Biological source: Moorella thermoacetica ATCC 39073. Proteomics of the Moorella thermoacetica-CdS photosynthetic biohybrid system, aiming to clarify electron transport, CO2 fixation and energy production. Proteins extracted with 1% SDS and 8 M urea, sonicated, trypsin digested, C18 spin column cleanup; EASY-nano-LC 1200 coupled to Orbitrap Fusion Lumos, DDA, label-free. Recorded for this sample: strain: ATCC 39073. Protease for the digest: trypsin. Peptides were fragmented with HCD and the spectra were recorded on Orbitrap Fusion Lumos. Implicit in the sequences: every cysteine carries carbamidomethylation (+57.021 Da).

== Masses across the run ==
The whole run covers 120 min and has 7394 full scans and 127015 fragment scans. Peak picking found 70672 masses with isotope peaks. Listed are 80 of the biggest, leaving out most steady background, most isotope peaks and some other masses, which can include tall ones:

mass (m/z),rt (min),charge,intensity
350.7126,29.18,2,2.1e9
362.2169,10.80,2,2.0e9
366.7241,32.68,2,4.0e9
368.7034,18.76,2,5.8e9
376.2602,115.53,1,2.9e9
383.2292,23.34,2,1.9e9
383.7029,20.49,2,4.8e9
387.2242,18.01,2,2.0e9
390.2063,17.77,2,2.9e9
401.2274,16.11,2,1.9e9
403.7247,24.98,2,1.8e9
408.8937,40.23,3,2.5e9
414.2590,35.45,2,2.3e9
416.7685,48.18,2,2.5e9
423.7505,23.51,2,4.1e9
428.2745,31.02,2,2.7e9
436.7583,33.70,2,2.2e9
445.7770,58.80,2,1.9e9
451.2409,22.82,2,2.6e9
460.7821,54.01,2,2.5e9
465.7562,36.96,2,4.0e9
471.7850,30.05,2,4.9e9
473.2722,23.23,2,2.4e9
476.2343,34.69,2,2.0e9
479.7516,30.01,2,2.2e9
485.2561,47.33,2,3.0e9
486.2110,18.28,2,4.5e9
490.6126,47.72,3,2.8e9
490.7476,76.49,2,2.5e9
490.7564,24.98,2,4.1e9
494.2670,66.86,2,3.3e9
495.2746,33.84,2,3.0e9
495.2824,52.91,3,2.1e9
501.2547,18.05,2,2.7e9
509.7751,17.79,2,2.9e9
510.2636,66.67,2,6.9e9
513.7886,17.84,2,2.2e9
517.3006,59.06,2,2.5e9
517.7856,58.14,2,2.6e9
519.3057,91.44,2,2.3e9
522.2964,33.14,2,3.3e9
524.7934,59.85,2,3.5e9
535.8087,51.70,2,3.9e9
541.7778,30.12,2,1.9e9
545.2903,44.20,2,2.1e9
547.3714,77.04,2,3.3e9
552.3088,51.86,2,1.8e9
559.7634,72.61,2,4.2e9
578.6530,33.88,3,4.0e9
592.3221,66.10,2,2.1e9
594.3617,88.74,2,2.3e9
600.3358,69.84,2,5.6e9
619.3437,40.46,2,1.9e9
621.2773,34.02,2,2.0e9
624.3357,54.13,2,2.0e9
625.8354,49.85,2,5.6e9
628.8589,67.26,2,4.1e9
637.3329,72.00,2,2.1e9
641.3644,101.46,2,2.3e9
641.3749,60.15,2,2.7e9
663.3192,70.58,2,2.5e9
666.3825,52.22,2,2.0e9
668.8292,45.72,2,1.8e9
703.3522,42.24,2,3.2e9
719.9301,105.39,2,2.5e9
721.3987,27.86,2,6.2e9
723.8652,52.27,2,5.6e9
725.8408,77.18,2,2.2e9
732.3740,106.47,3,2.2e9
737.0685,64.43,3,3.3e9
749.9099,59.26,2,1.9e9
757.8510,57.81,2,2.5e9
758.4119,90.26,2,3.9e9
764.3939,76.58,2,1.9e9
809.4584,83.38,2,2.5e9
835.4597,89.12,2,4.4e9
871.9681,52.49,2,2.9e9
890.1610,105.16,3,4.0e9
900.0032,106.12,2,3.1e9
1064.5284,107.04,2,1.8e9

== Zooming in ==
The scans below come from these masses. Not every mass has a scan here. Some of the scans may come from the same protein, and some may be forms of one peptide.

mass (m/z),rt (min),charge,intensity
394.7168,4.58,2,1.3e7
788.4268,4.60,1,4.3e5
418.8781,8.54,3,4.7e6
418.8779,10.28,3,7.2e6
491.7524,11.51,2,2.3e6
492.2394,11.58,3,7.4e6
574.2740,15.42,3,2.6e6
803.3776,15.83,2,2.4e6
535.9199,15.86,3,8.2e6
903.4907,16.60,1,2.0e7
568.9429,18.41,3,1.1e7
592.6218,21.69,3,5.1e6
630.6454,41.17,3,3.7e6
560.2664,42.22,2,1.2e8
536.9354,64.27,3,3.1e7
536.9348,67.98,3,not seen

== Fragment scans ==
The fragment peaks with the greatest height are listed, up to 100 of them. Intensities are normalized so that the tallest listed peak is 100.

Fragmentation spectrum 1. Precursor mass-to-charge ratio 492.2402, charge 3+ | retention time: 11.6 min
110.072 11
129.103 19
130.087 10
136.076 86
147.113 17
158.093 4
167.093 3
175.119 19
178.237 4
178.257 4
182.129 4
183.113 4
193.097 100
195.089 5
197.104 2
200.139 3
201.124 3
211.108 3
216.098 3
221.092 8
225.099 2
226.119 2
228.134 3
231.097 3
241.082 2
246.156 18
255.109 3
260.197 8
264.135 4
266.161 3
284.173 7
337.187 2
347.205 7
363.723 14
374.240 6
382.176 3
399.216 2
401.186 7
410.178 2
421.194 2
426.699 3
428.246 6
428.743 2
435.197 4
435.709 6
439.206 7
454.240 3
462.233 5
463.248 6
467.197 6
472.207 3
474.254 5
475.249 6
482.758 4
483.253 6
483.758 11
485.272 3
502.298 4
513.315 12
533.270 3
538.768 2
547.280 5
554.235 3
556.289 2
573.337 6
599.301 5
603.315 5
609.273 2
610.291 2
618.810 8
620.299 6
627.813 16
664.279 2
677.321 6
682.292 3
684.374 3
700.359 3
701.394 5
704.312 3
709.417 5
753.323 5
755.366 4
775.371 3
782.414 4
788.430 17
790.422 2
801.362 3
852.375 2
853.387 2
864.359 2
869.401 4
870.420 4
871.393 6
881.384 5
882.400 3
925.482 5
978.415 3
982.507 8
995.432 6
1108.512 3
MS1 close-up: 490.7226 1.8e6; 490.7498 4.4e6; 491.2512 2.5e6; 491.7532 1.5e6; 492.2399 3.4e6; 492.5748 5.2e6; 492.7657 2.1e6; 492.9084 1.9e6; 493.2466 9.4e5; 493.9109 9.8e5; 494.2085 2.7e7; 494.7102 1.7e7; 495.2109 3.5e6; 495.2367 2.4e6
Top hit: GYGSQGHSQAQNLK
How sure: secure
Source protein: Ketol-acid reductoisomerase (NADP(+)) (ilvC, Q2RIS6)
Peaks accounted for:
m/z 110.072: immonium H
m/z 129.103: y1-H2O
m/z 130.087: y1-NH3
m/z 136.076: immonium Y
m/z 147.113: y1
m/z 167.093: int GH-CO
m/z 193.097: a2
m/z 195.089: int GH
m/z 197.104: int HS-CO
m/z 200.139: int NL-CO
m/z 216.098: int SQ
m/z 221.092: b2
m/z 225.099: int HS
m/z 228.134: int NL
m/z 260.197: y2
m/z 374.240: y3
m/z 410.178: int SQGH
m/z 454.240: y8-H2O++
m/z 463.248: y8++
m/z 485.272: y4-NH3
m/z 502.298: y4
m/z 573.337: y5
m/z 599.301: y11++
m/z 618.810: y12-H2O++
m/z 627.813: y12++
m/z 684.374: y6-NH3
m/z 701.394: y6
m/z 788.430: y7
m/z 925.482: y8
m/z 982.507: y9

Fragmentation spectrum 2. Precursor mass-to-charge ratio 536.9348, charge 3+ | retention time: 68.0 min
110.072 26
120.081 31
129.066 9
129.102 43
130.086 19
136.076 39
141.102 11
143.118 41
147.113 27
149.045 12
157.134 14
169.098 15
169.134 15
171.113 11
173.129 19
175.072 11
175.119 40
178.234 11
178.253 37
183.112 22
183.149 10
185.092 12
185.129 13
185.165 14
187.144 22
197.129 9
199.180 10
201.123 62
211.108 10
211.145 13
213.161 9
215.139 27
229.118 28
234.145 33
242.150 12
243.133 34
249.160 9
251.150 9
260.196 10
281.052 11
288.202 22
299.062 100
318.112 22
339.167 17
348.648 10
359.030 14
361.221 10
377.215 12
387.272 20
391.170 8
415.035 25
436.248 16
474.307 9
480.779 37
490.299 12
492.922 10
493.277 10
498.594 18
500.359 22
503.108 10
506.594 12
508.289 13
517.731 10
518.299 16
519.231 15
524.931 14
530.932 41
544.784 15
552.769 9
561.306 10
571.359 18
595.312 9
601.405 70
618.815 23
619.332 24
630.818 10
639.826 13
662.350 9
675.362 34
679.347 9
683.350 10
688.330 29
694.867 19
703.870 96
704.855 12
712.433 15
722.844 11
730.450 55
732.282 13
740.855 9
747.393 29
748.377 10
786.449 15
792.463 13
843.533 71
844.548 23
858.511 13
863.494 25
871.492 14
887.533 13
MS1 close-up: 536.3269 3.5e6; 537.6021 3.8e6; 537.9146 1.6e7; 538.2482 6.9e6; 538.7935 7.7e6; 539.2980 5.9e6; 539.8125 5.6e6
Top hit: DSGLDVVVGLRPESK, carrying a calcium ion in place of two protons (+37.947 Da) at an undetermined site
How sure: probable
Source protein: Ketol-acid reductoisomerase (NADP(+)) (ilvC, Q2RIS6)
Peaks accounted for:
m/z 129.102: y1-H2O
m/z 130.086: y1-NH3
m/z 147.113: y1
m/z 175.072: a2
m/z 234.145: y2
m/z 498.594: y14+++
m/z 530.932: parent-H2O+++
m/z 618.815: y11++
m/z 675.362: y12++
m/z 688.330: b13++
m/z 694.867: y13-H2O++
m/z 703.870: y13++
m/z 722.844: b14-H2O++
m/z 747.393: y14++
m/z 786.449: y7

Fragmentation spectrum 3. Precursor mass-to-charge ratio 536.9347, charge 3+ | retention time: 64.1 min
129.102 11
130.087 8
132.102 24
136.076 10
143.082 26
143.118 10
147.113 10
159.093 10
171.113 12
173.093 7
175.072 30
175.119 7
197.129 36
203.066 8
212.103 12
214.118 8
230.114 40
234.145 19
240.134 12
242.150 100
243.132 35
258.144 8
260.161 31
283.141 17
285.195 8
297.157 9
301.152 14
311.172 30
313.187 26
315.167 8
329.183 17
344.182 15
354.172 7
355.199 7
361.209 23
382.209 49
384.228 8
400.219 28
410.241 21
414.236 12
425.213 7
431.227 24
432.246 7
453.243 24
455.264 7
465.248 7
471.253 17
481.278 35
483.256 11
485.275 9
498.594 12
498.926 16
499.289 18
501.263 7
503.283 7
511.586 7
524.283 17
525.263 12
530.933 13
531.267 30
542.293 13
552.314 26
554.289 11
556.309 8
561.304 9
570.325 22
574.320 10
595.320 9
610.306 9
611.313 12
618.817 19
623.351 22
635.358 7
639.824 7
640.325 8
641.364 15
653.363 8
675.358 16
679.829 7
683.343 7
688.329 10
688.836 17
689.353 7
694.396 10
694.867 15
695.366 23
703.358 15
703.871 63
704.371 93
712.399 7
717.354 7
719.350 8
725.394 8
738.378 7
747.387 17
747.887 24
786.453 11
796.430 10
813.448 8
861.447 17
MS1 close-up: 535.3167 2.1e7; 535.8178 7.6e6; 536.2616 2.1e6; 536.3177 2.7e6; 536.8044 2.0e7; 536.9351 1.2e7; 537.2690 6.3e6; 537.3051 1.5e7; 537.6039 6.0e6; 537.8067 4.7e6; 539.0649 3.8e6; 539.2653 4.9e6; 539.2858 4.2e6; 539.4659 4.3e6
Same precursor as scan 2, but 4 min earlier. A modification may sit on another residue here, which would move the fragments between the two sites. Recurring here: that scan's b13++, y1, y2, y11++, y12++, y13++, y14++ and y14+++.
Top hit: DSGLDVVVGLRPESK plus a calcium ion in place of two protons (+37.947 Da), site not determined
How sure: probable
Source protein: Ketol-acid reductoisomerase (NADP(+)) (ilvC, Q2RIS6)
Peaks accounted for:
m/z 129.102: y1-H2O
m/z 130.087: y1-NH3
m/z 147.113: y1
m/z 175.072: a2
m/z 203.066: b2
m/z 234.145: y2
m/z 498.594: y14+++
m/z 498.926: y14+++ iso1
m/z 530.933: parent-H2O+++
m/z 556.309: b11++
m/z 561.304: y10++
m/z 610.306: y11-NH3++
m/z 618.817: y11++
m/z 675.358: y12++
m/z 688.329: b13++
m/z 688.836: b13++ iso1
m/z 694.867: y13-H2O++
m/z 695.366: y13-H2O++ iso1
m/z 703.871: y13++
m/z 704.371: y13++ iso1
m/z 738.378: y14-H2O++
m/z 747.387: y14++
m/z 747.887: y14++ iso1

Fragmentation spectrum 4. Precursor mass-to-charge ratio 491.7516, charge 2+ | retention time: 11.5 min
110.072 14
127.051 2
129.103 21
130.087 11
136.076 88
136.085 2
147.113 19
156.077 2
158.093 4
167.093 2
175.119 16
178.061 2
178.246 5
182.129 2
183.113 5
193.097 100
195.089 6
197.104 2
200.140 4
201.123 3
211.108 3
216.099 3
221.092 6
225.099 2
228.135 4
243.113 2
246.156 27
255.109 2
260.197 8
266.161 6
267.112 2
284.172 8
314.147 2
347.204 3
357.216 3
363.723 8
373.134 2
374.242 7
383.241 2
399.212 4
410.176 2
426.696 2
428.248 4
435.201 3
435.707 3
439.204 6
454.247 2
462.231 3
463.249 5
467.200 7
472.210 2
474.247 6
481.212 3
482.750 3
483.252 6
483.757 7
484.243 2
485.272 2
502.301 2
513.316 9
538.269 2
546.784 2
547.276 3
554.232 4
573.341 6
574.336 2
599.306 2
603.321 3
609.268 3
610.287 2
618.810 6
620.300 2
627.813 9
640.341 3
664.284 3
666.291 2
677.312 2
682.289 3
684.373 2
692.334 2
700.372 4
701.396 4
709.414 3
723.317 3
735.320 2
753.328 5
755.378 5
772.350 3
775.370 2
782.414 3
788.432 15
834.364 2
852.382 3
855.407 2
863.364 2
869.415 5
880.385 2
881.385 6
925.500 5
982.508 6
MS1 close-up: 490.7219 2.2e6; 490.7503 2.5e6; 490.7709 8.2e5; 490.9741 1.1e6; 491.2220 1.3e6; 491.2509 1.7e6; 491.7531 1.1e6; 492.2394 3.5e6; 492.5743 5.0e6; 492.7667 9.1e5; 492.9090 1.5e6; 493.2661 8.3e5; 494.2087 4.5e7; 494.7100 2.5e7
Relative to scan 1, the neutral mass is about 492.21 Da lighter. Recurring here: that scan's y2, y3, y4, y5, y6, y7, y8 and y8++.
Top hit: GHSQAQNLK
How sure: probable
Source protein: Ketol-acid reductoisomerase (NADP(+)) (ilvC, Q2RIS6)
Peaks accounted for:
m/z 110.072: immonium H
m/z 129.103: y1-H2O
m/z 130.087: y1-NH3
m/z 147.113: y1
m/z 167.093: a2
m/z 195.089: b2
m/z 260.197: y2
m/z 314.147: int AQN
m/z 357.216: y3-NH3
m/z 374.242: y3
m/z 410.176: b4
m/z 454.247: y8-H2O++
m/z 463.249: y8++
m/z 481.212: b5
m/z 482.750: parent-H2O++
m/z 483.252: parent-NH3++
m/z 483.757: parent-NH3++ iso1
m/z 485.272: y4-NH3
m/z 502.301: y4
m/z 573.341: y5
m/z 609.268: b6
m/z 684.373: y6-NH3
m/z 701.396: y6
m/z 723.317: b7
m/z 788.432: y7
m/z 925.500: y8
m/z 982.508: parent

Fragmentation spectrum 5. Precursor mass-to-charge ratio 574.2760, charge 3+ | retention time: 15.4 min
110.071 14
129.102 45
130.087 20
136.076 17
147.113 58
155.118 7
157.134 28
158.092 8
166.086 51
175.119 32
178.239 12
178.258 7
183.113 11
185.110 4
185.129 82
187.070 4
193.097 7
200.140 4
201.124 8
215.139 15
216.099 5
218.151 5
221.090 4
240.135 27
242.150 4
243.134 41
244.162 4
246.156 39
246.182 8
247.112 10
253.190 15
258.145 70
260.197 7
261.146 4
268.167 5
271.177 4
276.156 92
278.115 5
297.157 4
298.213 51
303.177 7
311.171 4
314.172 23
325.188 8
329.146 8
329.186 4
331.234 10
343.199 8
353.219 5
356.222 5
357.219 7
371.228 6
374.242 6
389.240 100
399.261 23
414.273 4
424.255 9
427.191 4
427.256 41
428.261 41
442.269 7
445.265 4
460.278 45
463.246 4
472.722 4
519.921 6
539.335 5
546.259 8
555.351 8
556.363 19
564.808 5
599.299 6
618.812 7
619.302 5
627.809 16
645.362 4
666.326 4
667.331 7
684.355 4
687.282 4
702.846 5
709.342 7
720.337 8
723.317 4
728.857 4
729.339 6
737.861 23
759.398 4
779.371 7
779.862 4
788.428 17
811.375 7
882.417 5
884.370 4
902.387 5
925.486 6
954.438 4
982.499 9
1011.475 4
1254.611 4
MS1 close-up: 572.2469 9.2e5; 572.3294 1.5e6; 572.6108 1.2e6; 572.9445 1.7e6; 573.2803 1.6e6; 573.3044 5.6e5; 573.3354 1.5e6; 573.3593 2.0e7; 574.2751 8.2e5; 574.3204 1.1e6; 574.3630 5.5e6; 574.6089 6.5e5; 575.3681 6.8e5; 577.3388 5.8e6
Relative to scan 1, the neutral mass is about 246.11 Da heavier. Recurring here: that scan's y2, y3, y7, y8, y8++, y9, y11++ and y12++.
Top hit: VM[+15.9949]GYGSQGHSQAQNLK
How sure: secure
Source protein: Ketol-acid reductoisomerase (NADP(+)) (ilvC, Q2RIS6)
Peaks accounted for:
m/z 110.071: immonium H
m/z 129.102: y1-H2O
m/z 130.087: y1-NH3
m/z 136.076: immonium Y
m/z 147.113: y1
m/z 183.113: b2-CH4SO
m/z 240.135: b3-CH4SO
m/z 247.112: b2
m/z 260.197: y2
m/z 357.219: y3-NH3
m/z 374.242: y3
m/z 463.246: y8++
m/z 599.299: y11++
m/z 618.812: y12-H2O++
m/z 619.302: y12-NH3++
m/z 627.809: y12++
m/z 684.355: y6-NH3
m/z 709.342: y13++
m/z 728.857: y14-H2O++
m/z 729.339: y14-NH3++
m/z 737.861: y14++
m/z 779.371: y15-CH4SO++
m/z 788.428: y7
m/z 811.375: y15++
m/z 925.486: y8
m/z 982.499: y9
m/z 1254.611: y12

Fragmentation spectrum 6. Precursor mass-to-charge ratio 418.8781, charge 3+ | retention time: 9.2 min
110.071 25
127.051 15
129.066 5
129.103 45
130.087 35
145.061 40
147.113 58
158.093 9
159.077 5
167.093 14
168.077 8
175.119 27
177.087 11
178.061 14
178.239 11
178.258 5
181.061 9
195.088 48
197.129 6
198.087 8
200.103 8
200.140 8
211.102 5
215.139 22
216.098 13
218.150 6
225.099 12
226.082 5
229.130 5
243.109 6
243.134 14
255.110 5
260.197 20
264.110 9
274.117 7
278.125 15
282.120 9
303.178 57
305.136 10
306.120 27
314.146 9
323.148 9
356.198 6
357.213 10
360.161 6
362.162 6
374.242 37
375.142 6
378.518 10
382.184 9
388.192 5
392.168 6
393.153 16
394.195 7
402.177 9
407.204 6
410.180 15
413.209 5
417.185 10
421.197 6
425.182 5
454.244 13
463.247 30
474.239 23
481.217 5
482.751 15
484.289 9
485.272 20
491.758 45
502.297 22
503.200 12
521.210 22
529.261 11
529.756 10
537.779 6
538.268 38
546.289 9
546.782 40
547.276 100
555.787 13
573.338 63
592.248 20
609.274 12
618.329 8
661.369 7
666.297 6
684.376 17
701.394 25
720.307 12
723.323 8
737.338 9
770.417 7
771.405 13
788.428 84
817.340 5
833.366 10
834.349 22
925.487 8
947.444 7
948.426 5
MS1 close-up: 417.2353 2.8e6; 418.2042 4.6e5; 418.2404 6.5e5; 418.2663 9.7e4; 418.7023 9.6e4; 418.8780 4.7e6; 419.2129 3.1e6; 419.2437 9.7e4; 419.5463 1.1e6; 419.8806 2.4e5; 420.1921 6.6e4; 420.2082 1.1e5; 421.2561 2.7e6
Relative to scan 1, the neutral mass is about 220.09 Da lighter. The peaks in common include scan 1's y2, y3, y4, y5, y6, y7, y8 and y8++.
Top hit: GSQGHSQAQNLK
How sure: secure
Source protein: Ketol-acid reductoisomerase (NADP(+)) (ilvC, Q2RIS6)
Peaks accounted for:
m/z 110.071: immonium H
m/z 127.051: b2-H2O
m/z 129.103: y1-H2O
m/z 130.087: y1-NH3
m/z 145.061: b2
m/z 147.113: y1
m/z 167.093: int GH-CO
m/z 195.088: int GH
m/z 198.087: int SQ-H2O
m/z 200.103: int QA
m/z 216.098: int SQ
m/z 225.099: b5-H2O++
m/z 243.109: int QN
m/z 255.110: b3-H2O
m/z 260.197: y2
m/z 264.110: int GHS-H2O
m/z 282.120: int GHS
m/z 314.146: int AQN
m/z 323.148: int QGH
m/z 357.213: y3-NH3
m/z 374.242: y3
m/z 410.180: int SQGH
m/z 454.244: y8-H2O++
m/z 463.247: y8++
m/z 482.751: y9-H2O++
m/z 484.289: y4-H2O
m/z 485.272: y4-NH3
m/z 491.758: y9++
m/z 502.297: y4
m/z 546.782: y10-H2O++
m/z 547.276: y10-NH3++
m/z 555.787: y10++
m/z 573.338: y5
m/z 701.394: y6
m/z 770.417: y7-H2O
m/z 771.405: y7-NH3
m/z 788.428: y7
m/z 925.487: y8

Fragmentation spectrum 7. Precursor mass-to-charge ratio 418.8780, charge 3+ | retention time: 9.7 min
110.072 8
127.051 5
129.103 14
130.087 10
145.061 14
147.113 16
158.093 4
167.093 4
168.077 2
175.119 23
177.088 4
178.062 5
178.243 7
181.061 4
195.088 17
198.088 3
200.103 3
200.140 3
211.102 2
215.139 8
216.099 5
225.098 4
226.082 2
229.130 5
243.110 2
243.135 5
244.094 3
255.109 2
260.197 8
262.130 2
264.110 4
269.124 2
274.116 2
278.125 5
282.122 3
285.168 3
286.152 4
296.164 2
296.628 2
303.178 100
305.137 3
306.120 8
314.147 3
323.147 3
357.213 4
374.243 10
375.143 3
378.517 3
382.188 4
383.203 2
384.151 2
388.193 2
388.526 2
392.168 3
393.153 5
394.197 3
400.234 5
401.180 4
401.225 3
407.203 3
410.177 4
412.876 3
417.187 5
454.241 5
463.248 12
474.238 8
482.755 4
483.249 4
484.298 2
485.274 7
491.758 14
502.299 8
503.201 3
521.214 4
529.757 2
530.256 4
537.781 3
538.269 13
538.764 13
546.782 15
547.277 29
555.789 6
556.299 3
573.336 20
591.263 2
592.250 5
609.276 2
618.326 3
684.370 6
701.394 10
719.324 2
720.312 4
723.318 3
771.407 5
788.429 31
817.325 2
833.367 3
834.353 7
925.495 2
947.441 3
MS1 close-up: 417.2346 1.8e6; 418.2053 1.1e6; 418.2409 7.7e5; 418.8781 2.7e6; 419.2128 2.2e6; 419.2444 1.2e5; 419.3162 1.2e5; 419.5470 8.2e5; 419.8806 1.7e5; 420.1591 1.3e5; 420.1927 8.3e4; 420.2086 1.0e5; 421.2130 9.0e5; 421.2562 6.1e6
Same precursor as scan 6 and at about the same time. Shared peaks include scan 6's y4, y5, y6, y7, y8, y8++, y9++ and y10++.
Top hit: GSQGHSQAQNLK
How sure: secure
Source protein: Ketol-acid reductoisomerase (NADP(+)) (ilvC, Q2RIS6)
Peaks accounted for:
m/z 110.072: immonium H
m/z 127.051: b2-H2O
m/z 129.103: y1-H2O
m/z 130.087: y1-NH3
m/z 145.061: b2
m/z 147.113: y1
m/z 225.098: b5-H2O++
m/z 255.109: b3-H2O
m/z 260.197: y2
m/z 264.110: int GHS-H2O
m/z 282.122: int GHS
m/z 314.147: int AQN
m/z 323.147: int QGH
m/z 357.213: y3-NH3
m/z 374.243: y3
m/z 410.177: int SQGH
m/z 412.876: parent-H2O+++
m/z 454.241: y8-H2O++
m/z 463.248: y8++
m/z 482.755: y9-H2O++
m/z 483.249: y9-NH3++
m/z 485.274: y4-NH3
m/z 491.758: y9++
m/z 502.299: y4
m/z 546.782: y10-H2O++
m/z 547.277: y10-NH3++
m/z 555.789: y10++
m/z 573.336: y5
m/z 684.370: y6-NH3
m/z 701.394: y6
m/z 771.407: y7-NH3
m/z 788.429: y7
m/z 925.495: y8

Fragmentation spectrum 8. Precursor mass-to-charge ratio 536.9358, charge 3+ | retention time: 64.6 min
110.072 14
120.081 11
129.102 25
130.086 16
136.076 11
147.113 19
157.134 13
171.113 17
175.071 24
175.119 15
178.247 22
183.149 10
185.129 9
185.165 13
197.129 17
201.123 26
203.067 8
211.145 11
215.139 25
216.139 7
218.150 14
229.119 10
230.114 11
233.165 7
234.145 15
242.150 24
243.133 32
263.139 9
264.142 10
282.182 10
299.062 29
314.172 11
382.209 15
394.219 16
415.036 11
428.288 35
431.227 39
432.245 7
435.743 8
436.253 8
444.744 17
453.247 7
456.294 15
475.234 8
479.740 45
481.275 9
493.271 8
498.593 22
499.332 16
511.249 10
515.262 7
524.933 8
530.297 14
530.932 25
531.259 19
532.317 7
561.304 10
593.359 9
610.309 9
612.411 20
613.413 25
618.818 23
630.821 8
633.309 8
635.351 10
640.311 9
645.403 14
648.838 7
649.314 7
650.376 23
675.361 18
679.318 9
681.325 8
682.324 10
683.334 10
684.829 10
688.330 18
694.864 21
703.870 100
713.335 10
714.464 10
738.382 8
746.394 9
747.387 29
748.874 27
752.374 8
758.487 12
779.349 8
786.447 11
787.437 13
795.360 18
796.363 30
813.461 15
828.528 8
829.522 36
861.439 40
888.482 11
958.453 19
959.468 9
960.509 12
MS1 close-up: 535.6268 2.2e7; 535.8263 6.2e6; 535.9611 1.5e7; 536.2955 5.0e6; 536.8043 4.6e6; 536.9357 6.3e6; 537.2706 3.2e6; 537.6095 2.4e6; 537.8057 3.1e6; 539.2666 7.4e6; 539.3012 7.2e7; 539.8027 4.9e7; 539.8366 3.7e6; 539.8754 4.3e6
Same precursor as scan 2, but 3 min earlier. Shared peaks include scan 2's y1, y2, y7, y11++, y12++, y13++, y14++ and y14+++.
Top hit: DSGLDVVVGLRPESK, carrying a calcium ion in place of two protons (+37.947 Da) at an undetermined site
How sure: probable
Source protein: Ketol-acid reductoisomerase (NADP(+)) (ilvC, Q2RIS6)
Peaks accounted for:
m/z 129.102: y1-H2O
m/z 130.086: y1-NH3
m/z 147.113: y1
m/z 175.071: a2
m/z 203.067: b2
m/z 234.145: y2
m/z 498.593: y14+++
m/z 530.932: parent-H2O+++
m/z 531.259: parent-NH3+++
m/z 610.309: y11-NH3++
m/z 618.818: y11++
m/z 675.361: y12++
m/z 688.330: b13++
m/z 694.864: y13-H2O++
m/z 703.870: y13++
m/z 738.382: y14-H2O++
m/z 747.387: y14++
m/z 786.447: y7

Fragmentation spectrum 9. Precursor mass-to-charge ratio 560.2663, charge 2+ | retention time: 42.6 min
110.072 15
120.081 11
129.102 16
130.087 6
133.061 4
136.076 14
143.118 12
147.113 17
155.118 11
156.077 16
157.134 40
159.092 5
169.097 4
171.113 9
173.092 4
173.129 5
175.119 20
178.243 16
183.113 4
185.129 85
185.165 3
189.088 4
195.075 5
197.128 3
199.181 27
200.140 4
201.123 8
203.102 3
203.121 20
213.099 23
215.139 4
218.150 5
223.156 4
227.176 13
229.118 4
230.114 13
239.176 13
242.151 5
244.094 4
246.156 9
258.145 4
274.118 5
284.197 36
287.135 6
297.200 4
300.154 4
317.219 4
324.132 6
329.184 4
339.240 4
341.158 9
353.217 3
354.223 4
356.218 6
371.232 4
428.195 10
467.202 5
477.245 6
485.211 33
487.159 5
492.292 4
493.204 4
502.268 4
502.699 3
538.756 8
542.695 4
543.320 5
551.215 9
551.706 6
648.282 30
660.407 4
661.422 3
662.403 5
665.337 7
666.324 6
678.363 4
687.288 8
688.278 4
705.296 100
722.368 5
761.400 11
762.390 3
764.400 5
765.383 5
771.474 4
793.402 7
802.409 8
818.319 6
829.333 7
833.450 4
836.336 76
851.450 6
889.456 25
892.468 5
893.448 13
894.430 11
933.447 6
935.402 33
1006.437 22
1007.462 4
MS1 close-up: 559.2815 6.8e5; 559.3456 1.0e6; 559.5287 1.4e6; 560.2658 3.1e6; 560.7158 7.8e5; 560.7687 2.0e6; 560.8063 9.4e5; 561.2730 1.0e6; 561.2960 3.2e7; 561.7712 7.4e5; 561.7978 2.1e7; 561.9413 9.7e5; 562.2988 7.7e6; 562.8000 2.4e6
Top hit: IAVMGYGSQGH
How sure: secure
Source protein: Ketol-acid reductoisomerase (NADP(+)) (ilvC, Q2RIS6)
Peaks accounted for:
m/z 110.072: immonium H
m/z 136.076: immonium Y
m/z 143.118: int AV-CO
m/z 156.077: y1
m/z 157.134: a2
m/z 171.113: int AV
m/z 185.129: b2
m/z 213.099: y2
m/z 284.197: b3
m/z 324.132: y3-NH3
m/z 341.158: y3
m/z 467.202: y5-H2O
m/z 485.211: y5
m/z 687.288: y7-H2O
m/z 705.296: y7
m/z 818.319: y8-H2O
m/z 836.336: y8
m/z 935.402: y9
m/z 1006.437: y10

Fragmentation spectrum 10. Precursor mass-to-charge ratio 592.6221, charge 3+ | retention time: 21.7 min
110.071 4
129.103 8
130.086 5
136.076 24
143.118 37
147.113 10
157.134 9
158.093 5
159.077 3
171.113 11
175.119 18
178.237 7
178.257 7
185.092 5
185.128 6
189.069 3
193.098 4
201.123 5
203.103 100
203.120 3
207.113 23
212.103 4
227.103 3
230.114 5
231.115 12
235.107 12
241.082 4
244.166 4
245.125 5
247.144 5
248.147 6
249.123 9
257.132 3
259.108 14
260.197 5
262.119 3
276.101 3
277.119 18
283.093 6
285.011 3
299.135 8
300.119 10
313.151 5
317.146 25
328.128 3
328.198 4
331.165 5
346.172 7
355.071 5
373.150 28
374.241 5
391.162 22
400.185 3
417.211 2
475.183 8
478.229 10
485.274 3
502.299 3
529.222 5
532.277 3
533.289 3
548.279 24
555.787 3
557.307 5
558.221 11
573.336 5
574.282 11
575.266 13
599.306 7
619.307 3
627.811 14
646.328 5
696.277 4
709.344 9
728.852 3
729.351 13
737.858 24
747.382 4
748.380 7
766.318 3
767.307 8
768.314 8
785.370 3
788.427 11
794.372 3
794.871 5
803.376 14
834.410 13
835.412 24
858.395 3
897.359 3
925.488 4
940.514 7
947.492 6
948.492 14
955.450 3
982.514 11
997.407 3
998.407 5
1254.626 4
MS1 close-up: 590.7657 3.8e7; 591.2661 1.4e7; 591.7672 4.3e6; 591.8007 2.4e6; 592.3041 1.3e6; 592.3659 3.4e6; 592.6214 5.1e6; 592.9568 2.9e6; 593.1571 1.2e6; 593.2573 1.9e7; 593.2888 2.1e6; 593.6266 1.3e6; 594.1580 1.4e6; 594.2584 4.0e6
Against scan 1, the neutral mass is about 301.15 Da heavier. Shared peaks include that scan's y3, y4, y5, y7, y8, y9, y11++ and y12++.
Top hit: AVMGYGSQGHSQAQNLK
How sure: secure
Source protein: Ketol-acid reductoisomerase (NADP(+)) (ilvC, Q2RIS6)
Peaks accounted for:
m/z 110.071: immonium H
m/z 129.103: y1-H2O
m/z 130.086: y1-NH3
m/z 136.076: immonium Y
m/z 143.118: a2
m/z 147.113: y1
m/z 171.113: b2
m/z 260.197: y2
m/z 374.241: y3
m/z 485.274: y4-NH3
m/z 502.299: y4
m/z 555.787: y10++
m/z 573.336: y5
m/z 599.306: y11++
m/z 619.307: y12-NH3++
m/z 627.811: y12++
m/z 709.344: y13++
m/z 728.852: y14-H2O++
m/z 737.858: y14++
m/z 788.427: y7
m/z 794.372: y15-H2O++
m/z 794.871: y15-H2O++ iso1
m/z 803.376: y15++
m/z 925.488: y8
m/z 982.514: y9
m/z 1254.626: y12

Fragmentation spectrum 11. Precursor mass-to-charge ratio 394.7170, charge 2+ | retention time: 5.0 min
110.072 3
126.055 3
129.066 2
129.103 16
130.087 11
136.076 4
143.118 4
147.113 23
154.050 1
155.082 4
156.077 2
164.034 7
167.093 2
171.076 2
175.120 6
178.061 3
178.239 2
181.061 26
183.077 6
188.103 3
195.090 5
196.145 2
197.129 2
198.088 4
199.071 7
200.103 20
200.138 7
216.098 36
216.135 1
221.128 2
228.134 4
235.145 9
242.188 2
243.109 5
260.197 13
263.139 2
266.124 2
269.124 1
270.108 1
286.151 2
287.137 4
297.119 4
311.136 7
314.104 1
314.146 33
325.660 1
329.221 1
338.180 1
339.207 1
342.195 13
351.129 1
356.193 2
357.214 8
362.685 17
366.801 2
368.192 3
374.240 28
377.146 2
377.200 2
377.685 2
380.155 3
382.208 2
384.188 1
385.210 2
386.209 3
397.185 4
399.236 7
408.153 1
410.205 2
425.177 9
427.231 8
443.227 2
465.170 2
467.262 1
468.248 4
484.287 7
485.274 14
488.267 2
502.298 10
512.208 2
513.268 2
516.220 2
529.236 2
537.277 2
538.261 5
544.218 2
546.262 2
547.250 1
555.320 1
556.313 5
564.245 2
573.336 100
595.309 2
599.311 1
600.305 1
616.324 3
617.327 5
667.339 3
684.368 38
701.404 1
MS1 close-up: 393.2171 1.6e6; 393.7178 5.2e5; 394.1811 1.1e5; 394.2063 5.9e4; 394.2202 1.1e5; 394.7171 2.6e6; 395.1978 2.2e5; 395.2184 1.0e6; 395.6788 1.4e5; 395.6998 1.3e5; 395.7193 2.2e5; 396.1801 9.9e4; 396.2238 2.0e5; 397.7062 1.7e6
Compared with scan 4, the neutral mass is about 194.07 Da lighter. The peaks in common include scan 4's y1, y2, y3, y4 and y5. Moved by the same mass: that scan's b5 to 287.137 (b3 here), b7 to 529.236 (b5 here).
Top hit: SQAQNLK
How sure: secure
Source protein: Ketol-acid reductoisomerase (NADP(+)) (ilvC, Q2RIS6)
Peaks accounted for:
m/z 129.103: y1-H2O
m/z 130.087: y1-NH3
m/z 147.113: y1
m/z 188.103: a2
m/z 198.088: b2-H2O
m/z 199.071: b2-NH3
m/z 200.103: int QA
m/z 200.138: int NL-CO
m/z 216.098: b2
m/z 228.134: int NL
m/z 242.188: y2-H2O
m/z 243.109: int QN
m/z 260.197: y2
m/z 269.124: b3-H2O
m/z 270.108: b3-NH3
m/z 287.137: b3
m/z 314.146: int AQN
m/z 356.193: int QNL
m/z 357.214: y3-NH3
m/z 374.240: y3
m/z 397.185: b4-H2O
m/z 427.231: int AQNL
m/z 484.287: y4-H2O
m/z 485.274: y4-NH3
m/z 502.298: y4
m/z 512.208: b5-NH3
m/z 529.236: b5
m/z 556.313: y5-NH3
m/z 573.336: y5
m/z 684.368: y6-NH3

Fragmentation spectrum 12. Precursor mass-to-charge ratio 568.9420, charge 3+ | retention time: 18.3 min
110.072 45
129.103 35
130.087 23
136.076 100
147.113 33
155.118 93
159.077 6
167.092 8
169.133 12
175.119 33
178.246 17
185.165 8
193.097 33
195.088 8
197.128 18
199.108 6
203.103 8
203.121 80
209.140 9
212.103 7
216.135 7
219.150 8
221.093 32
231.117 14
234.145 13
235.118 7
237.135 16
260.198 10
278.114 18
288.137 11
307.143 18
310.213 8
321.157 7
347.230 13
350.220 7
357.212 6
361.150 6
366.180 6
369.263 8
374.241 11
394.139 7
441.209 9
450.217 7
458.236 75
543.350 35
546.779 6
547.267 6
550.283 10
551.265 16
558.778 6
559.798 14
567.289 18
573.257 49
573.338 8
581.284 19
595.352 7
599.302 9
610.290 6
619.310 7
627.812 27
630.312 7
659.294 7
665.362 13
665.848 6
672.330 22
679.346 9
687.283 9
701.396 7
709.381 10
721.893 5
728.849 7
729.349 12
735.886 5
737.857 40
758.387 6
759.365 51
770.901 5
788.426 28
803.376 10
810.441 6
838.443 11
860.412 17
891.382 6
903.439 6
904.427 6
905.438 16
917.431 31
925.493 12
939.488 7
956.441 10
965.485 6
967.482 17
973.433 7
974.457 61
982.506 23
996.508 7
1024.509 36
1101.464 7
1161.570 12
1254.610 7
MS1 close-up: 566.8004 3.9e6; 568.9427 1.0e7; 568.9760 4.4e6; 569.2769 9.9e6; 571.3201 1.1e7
Compared with scan 5, the neutral mass is about 16.00 Da lighter. Recurring here: scan 5's y3, y7, y8, y9, y11++, y12, y12++ and y14++. Moved by the same mass, divided by the ion's charge: that scan's y15++ to 803.376.
Top hit: VMGYGSQGHSQAQNLK
How sure: secure
Source protein: Ketol-acid reductoisomerase (NADP(+)) (ilvC, Q2RIS6)
Peaks accounted for:
m/z 110.072: immonium H
m/z 129.103: y1-H2O
m/z 130.087: y1-NH3
m/z 136.076: immonium Y
m/z 147.113: y1
m/z 203.121: a2
m/z 231.117: b2
m/z 260.198: y2
m/z 278.114: int GYG
m/z 288.137: b3
m/z 357.212: y3-NH3
m/z 374.241: y3
m/z 546.779: y10-H2O++
m/z 547.267: y10-NH3++
m/z 573.338: y5
m/z 599.302: y11++
m/z 627.812: y12++
m/z 701.396: y6
m/z 728.849: y14-H2O++
m/z 729.349: y14-NH3++
m/z 737.857: y14++
m/z 788.426: y7
m/z 803.376: y15++
m/z 925.493: y8
m/z 965.485: y9-NH3
m/z 982.506: y9
m/z 1254.610: y12

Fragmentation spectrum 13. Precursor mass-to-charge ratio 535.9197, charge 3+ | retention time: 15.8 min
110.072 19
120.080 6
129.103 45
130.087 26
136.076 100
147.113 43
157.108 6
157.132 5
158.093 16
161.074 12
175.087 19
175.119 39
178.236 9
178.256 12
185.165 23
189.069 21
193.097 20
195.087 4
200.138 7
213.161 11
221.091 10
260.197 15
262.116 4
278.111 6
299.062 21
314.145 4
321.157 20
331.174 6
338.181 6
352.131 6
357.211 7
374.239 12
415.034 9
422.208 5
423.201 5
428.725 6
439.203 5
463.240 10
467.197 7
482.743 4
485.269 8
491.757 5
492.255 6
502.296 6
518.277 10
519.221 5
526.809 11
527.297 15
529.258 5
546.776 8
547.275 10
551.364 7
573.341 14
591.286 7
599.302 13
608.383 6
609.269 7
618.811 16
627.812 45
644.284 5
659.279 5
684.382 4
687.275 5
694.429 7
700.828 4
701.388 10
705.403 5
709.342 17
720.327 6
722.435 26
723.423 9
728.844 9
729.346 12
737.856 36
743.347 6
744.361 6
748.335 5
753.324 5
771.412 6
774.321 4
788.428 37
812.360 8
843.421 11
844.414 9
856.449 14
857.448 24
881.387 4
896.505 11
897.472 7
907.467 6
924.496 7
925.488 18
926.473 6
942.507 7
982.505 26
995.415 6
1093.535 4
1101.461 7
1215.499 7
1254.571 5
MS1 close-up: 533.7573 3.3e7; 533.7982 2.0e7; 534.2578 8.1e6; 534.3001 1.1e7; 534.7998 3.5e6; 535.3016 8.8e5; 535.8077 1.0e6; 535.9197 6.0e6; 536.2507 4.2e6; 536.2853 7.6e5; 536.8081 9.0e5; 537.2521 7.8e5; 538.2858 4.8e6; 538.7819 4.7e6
Compared with scan 12, this peptide measures about 99.07 Da lighter. The peaks in common include that scan's y5, y6, y7, y8, y9, y11++, y12++ and y14++. Moved by the same mass: scan 12's b3 to 189.069 (b2 here).
Top hit: MGYGSQGHSQAQNLK
How sure: secure
Source protein: Ketol-acid reductoisomerase (NADP(+)) (ilvC, Q2RIS6)
Peaks accounted for:
m/z 110.072: immonium H
m/z 129.103: y1-H2O
m/z 130.087: y1-NH3
m/z 136.076: immonium Y
m/z 147.113: y1
m/z 161.074: a2
m/z 189.069: b2
m/z 193.097: int GY-CO
m/z 195.087: int GH
m/z 221.091: int GY
m/z 260.197: y2
m/z 278.111: int GYG
m/z 314.145: int AQN
m/z 352.131: b3
m/z 357.211: y3-NH3
m/z 374.239: y3
m/z 463.240: y8++
m/z 485.269: y4-NH3
m/z 491.757: y9++
m/z 492.255: y9++ iso1
m/z 502.296: y4
m/z 546.776: y10-H2O++
m/z 547.275: y10-NH3++
m/z 573.341: y5
m/z 599.302: y11++
m/z 618.811: y12-H2O++
m/z 627.812: y12++
m/z 700.828: y13-NH3++
m/z 701.388: y6
m/z 709.342: y13++
m/z 728.844: y14-H2O++
m/z 729.346: y14-NH3++
m/z 737.856: y14++
m/z 771.412: y7-NH3
m/z 788.428: y7
m/z 907.467: y8-H2O
m/z 925.488: y8
m/z 982.505: y9
m/z 1093.535: y10-NH3
m/z 1215.499: b12-NH3

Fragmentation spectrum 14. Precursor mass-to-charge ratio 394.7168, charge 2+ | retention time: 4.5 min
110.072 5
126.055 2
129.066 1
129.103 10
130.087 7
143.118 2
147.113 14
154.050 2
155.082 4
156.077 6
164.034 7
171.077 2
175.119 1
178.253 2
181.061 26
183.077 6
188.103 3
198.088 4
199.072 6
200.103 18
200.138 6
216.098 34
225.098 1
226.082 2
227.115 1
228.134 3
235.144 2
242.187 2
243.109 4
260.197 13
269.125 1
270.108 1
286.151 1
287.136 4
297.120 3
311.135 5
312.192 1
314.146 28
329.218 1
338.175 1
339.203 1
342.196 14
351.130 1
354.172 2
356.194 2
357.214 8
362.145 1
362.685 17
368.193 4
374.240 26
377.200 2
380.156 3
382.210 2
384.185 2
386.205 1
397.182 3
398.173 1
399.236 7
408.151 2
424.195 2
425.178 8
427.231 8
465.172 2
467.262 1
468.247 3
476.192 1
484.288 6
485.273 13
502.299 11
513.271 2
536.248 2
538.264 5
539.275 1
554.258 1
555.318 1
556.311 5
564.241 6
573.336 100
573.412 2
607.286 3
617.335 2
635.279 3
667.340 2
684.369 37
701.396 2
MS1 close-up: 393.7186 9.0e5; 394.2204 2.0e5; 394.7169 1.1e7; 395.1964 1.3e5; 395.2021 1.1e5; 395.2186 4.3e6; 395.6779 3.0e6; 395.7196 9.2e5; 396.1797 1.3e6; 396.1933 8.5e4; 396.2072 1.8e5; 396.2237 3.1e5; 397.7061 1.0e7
The same precursor as scan 11 and at about the same time. Recurring here: that scan's b2, b3, y1, y2, y3, y4 and y5.
Top hit: SQAQNLK
How sure: secure
Source protein: Ketol-acid reductoisomerase (NADP(+)) (ilvC, Q2RIS6)
Peaks accounted for:
m/z 129.103: y1-H2O
m/z 130.087: y1-NH3
m/z 147.113: y1
m/z 188.103: a2
m/z 198.088: b2-H2O
m/z 199.072: b2-NH3
m/z 200.103: int QA
m/z 200.138: int NL-CO
m/z 216.098: b2
m/z 228.134: int NL
m/z 242.187: y2-H2O
m/z 243.109: int QN
m/z 260.197: y2
m/z 269.125: b3-H2O
m/z 270.108: b3-NH3
m/z 287.136: b3
m/z 314.146: int AQN
m/z 356.194: int QNL
m/z 357.214: y3-NH3
m/z 374.240: y3
m/z 386.205: parent-NH3++
m/z 397.182: b4-H2O
m/z 427.231: int AQNL
m/z 484.288: y4-H2O
m/z 485.273: y4-NH3
m/z 502.299: y4
m/z 556.311: y5-NH3
m/z 573.336: y5
m/z 684.369: y6-NH3
m/z 701.396: y6

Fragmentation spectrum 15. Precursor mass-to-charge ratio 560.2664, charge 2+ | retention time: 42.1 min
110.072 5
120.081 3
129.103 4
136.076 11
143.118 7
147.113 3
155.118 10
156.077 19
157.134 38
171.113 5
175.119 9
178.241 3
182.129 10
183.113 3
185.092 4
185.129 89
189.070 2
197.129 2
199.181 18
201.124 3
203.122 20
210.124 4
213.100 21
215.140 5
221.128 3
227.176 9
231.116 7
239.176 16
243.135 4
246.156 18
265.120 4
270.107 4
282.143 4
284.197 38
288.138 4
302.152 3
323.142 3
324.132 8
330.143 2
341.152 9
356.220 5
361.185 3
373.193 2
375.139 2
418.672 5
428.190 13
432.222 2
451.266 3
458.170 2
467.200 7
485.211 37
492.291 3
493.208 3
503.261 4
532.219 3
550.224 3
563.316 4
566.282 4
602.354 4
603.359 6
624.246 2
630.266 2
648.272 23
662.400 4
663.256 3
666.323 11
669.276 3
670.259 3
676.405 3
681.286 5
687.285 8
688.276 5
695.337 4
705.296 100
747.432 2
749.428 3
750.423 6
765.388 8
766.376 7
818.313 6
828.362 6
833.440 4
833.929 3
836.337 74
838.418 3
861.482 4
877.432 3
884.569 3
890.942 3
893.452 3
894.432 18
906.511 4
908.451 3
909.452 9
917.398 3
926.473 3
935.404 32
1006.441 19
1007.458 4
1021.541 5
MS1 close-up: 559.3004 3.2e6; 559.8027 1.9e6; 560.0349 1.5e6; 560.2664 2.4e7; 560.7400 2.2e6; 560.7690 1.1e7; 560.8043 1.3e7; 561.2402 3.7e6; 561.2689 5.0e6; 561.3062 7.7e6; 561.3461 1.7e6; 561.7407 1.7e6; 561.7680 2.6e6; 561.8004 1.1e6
The same precursor as scan 9. Recurring here: that scan's b3, y1, y2, y5, y7, y8, y9 and y10.
Top hit: IAVMGYGSQGH
How sure: secure
Source protein: Ketol-acid reductoisomerase (NADP(+)) (ilvC, Q2RIS6)
Peaks accounted for:
m/z 110.072: immonium H
m/z 136.076: immonium Y
m/z 143.118: int AV-CO
m/z 156.077: y1
m/z 157.134: a2
m/z 171.113: int AV
m/z 185.129: b2
m/z 189.070: int MG
m/z 203.122: int VM-CO
m/z 213.100: y2
m/z 231.116: int VM
m/z 284.197: b3
m/z 288.138: int VMG
m/z 302.152: int AVM
m/z 324.132: y3-NH3
m/z 330.143: int GSQG
m/z 418.672: y8++
m/z 428.190: y4
m/z 467.200: y5-H2O
m/z 485.211: y5
m/z 630.266: y6-H2O
m/z 648.272: y6
m/z 687.285: y7-H2O
m/z 688.276: y7-NH3
m/z 705.296: y7
m/z 836.337: y8
m/z 917.398: y9-H2O
m/z 935.404: y9
m/z 1006.441: y10

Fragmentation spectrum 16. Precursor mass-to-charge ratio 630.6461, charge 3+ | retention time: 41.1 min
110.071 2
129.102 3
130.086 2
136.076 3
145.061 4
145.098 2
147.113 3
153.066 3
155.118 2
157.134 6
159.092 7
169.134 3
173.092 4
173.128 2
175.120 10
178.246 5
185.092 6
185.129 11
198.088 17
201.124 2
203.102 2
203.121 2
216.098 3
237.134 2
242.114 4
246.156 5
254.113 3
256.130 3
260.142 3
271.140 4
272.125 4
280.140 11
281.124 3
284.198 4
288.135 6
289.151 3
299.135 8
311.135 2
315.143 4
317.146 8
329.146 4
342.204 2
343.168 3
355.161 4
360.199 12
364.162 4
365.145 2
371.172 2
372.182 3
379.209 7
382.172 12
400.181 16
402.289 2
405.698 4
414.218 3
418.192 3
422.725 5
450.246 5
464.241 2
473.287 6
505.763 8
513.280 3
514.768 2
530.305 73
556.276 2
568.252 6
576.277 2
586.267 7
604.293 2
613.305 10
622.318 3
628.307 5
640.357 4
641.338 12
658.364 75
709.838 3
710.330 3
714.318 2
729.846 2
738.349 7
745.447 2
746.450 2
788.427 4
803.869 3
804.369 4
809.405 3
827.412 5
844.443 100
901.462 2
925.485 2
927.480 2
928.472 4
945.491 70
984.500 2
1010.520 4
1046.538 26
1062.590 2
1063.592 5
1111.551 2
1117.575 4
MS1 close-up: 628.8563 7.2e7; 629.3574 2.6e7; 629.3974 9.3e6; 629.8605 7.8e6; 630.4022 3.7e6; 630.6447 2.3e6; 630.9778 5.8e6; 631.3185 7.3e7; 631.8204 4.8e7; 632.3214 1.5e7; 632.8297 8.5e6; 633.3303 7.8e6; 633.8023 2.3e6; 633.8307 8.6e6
Compared with scan 10, the neutral mass is about 114.07 Da heavier. The peaks in common include scan 10's y1, y7 and y8.
Top hit: IAVMGYGSQ[+0.9840]GHSQAQNLK
How sure: probable
Source protein: Ketol-acid reductoisomerase (NADP(+)) (ilvC, Q2RIS6)
Peaks accounted for:
m/z 110.071: immonium H
m/z 129.102: y1-H2O
m/z 130.086: y1-NH3
m/z 136.076: immonium Y
m/z 147.113: y1
m/z 157.134: a2
m/z 185.129: b2
m/z 284.198: b3
m/z 556.276: y10++
m/z 586.267: b12-H2O++
m/z 628.307: y12++
m/z 709.838: y13++
m/z 738.349: y14++
m/z 788.427: y7
m/z 803.869: y15++
m/z 804.369: y15++ iso1
m/z 925.485: y8
m/z 1111.551: y10

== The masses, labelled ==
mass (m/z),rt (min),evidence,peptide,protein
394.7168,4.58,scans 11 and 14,SQAQNLK,ilvC
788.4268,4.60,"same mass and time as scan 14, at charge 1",SQAQNLK,ilvC
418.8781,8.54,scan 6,GSQGHSQAQNLK,ilvC
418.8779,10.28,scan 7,GSQGHSQAQNLK,ilvC
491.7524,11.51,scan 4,GHSQAQNLK,ilvC
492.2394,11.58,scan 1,GYGSQGHSQAQNLK,ilvC
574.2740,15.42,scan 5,VM[+15.9949]GYGSQGHSQAQNLK,ilvC
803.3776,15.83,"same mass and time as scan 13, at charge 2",MGYGSQGHSQAQNLK,ilvC
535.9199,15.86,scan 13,MGYGSQGHSQAQNLK,ilvC
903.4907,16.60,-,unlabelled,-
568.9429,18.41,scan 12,VMGYGSQGHSQAQNLK,ilvC
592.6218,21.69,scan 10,AVMGYGSQGHSQAQNLK,ilvC
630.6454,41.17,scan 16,IAVMGYGSQ[+0.9840]GHSQAQNLK,ilvC
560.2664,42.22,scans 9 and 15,IAVMGYGSQGH,ilvC
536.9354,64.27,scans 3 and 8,"DSGLDVVVGLRPESK, carrying a calcium ion in place of two protons (+37.947 Da) at an undetermined site",ilvC
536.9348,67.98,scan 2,"DSGLDVVVGLRPESK, carrying a calcium ion in place of two protons (+37.947 Da) at an undetermined site",ilvC

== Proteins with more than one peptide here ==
- Scans 1, 2, 3, 4, 5, 6, 7, 8, 9, 10, 11, 12, 13, 14, 15 and 16: 10 peptides of Ketol-acid reductoisomerase (NADP(+)) (ilvC, Q2RIS6). These scans cover residues 20-52 of its 330 residues.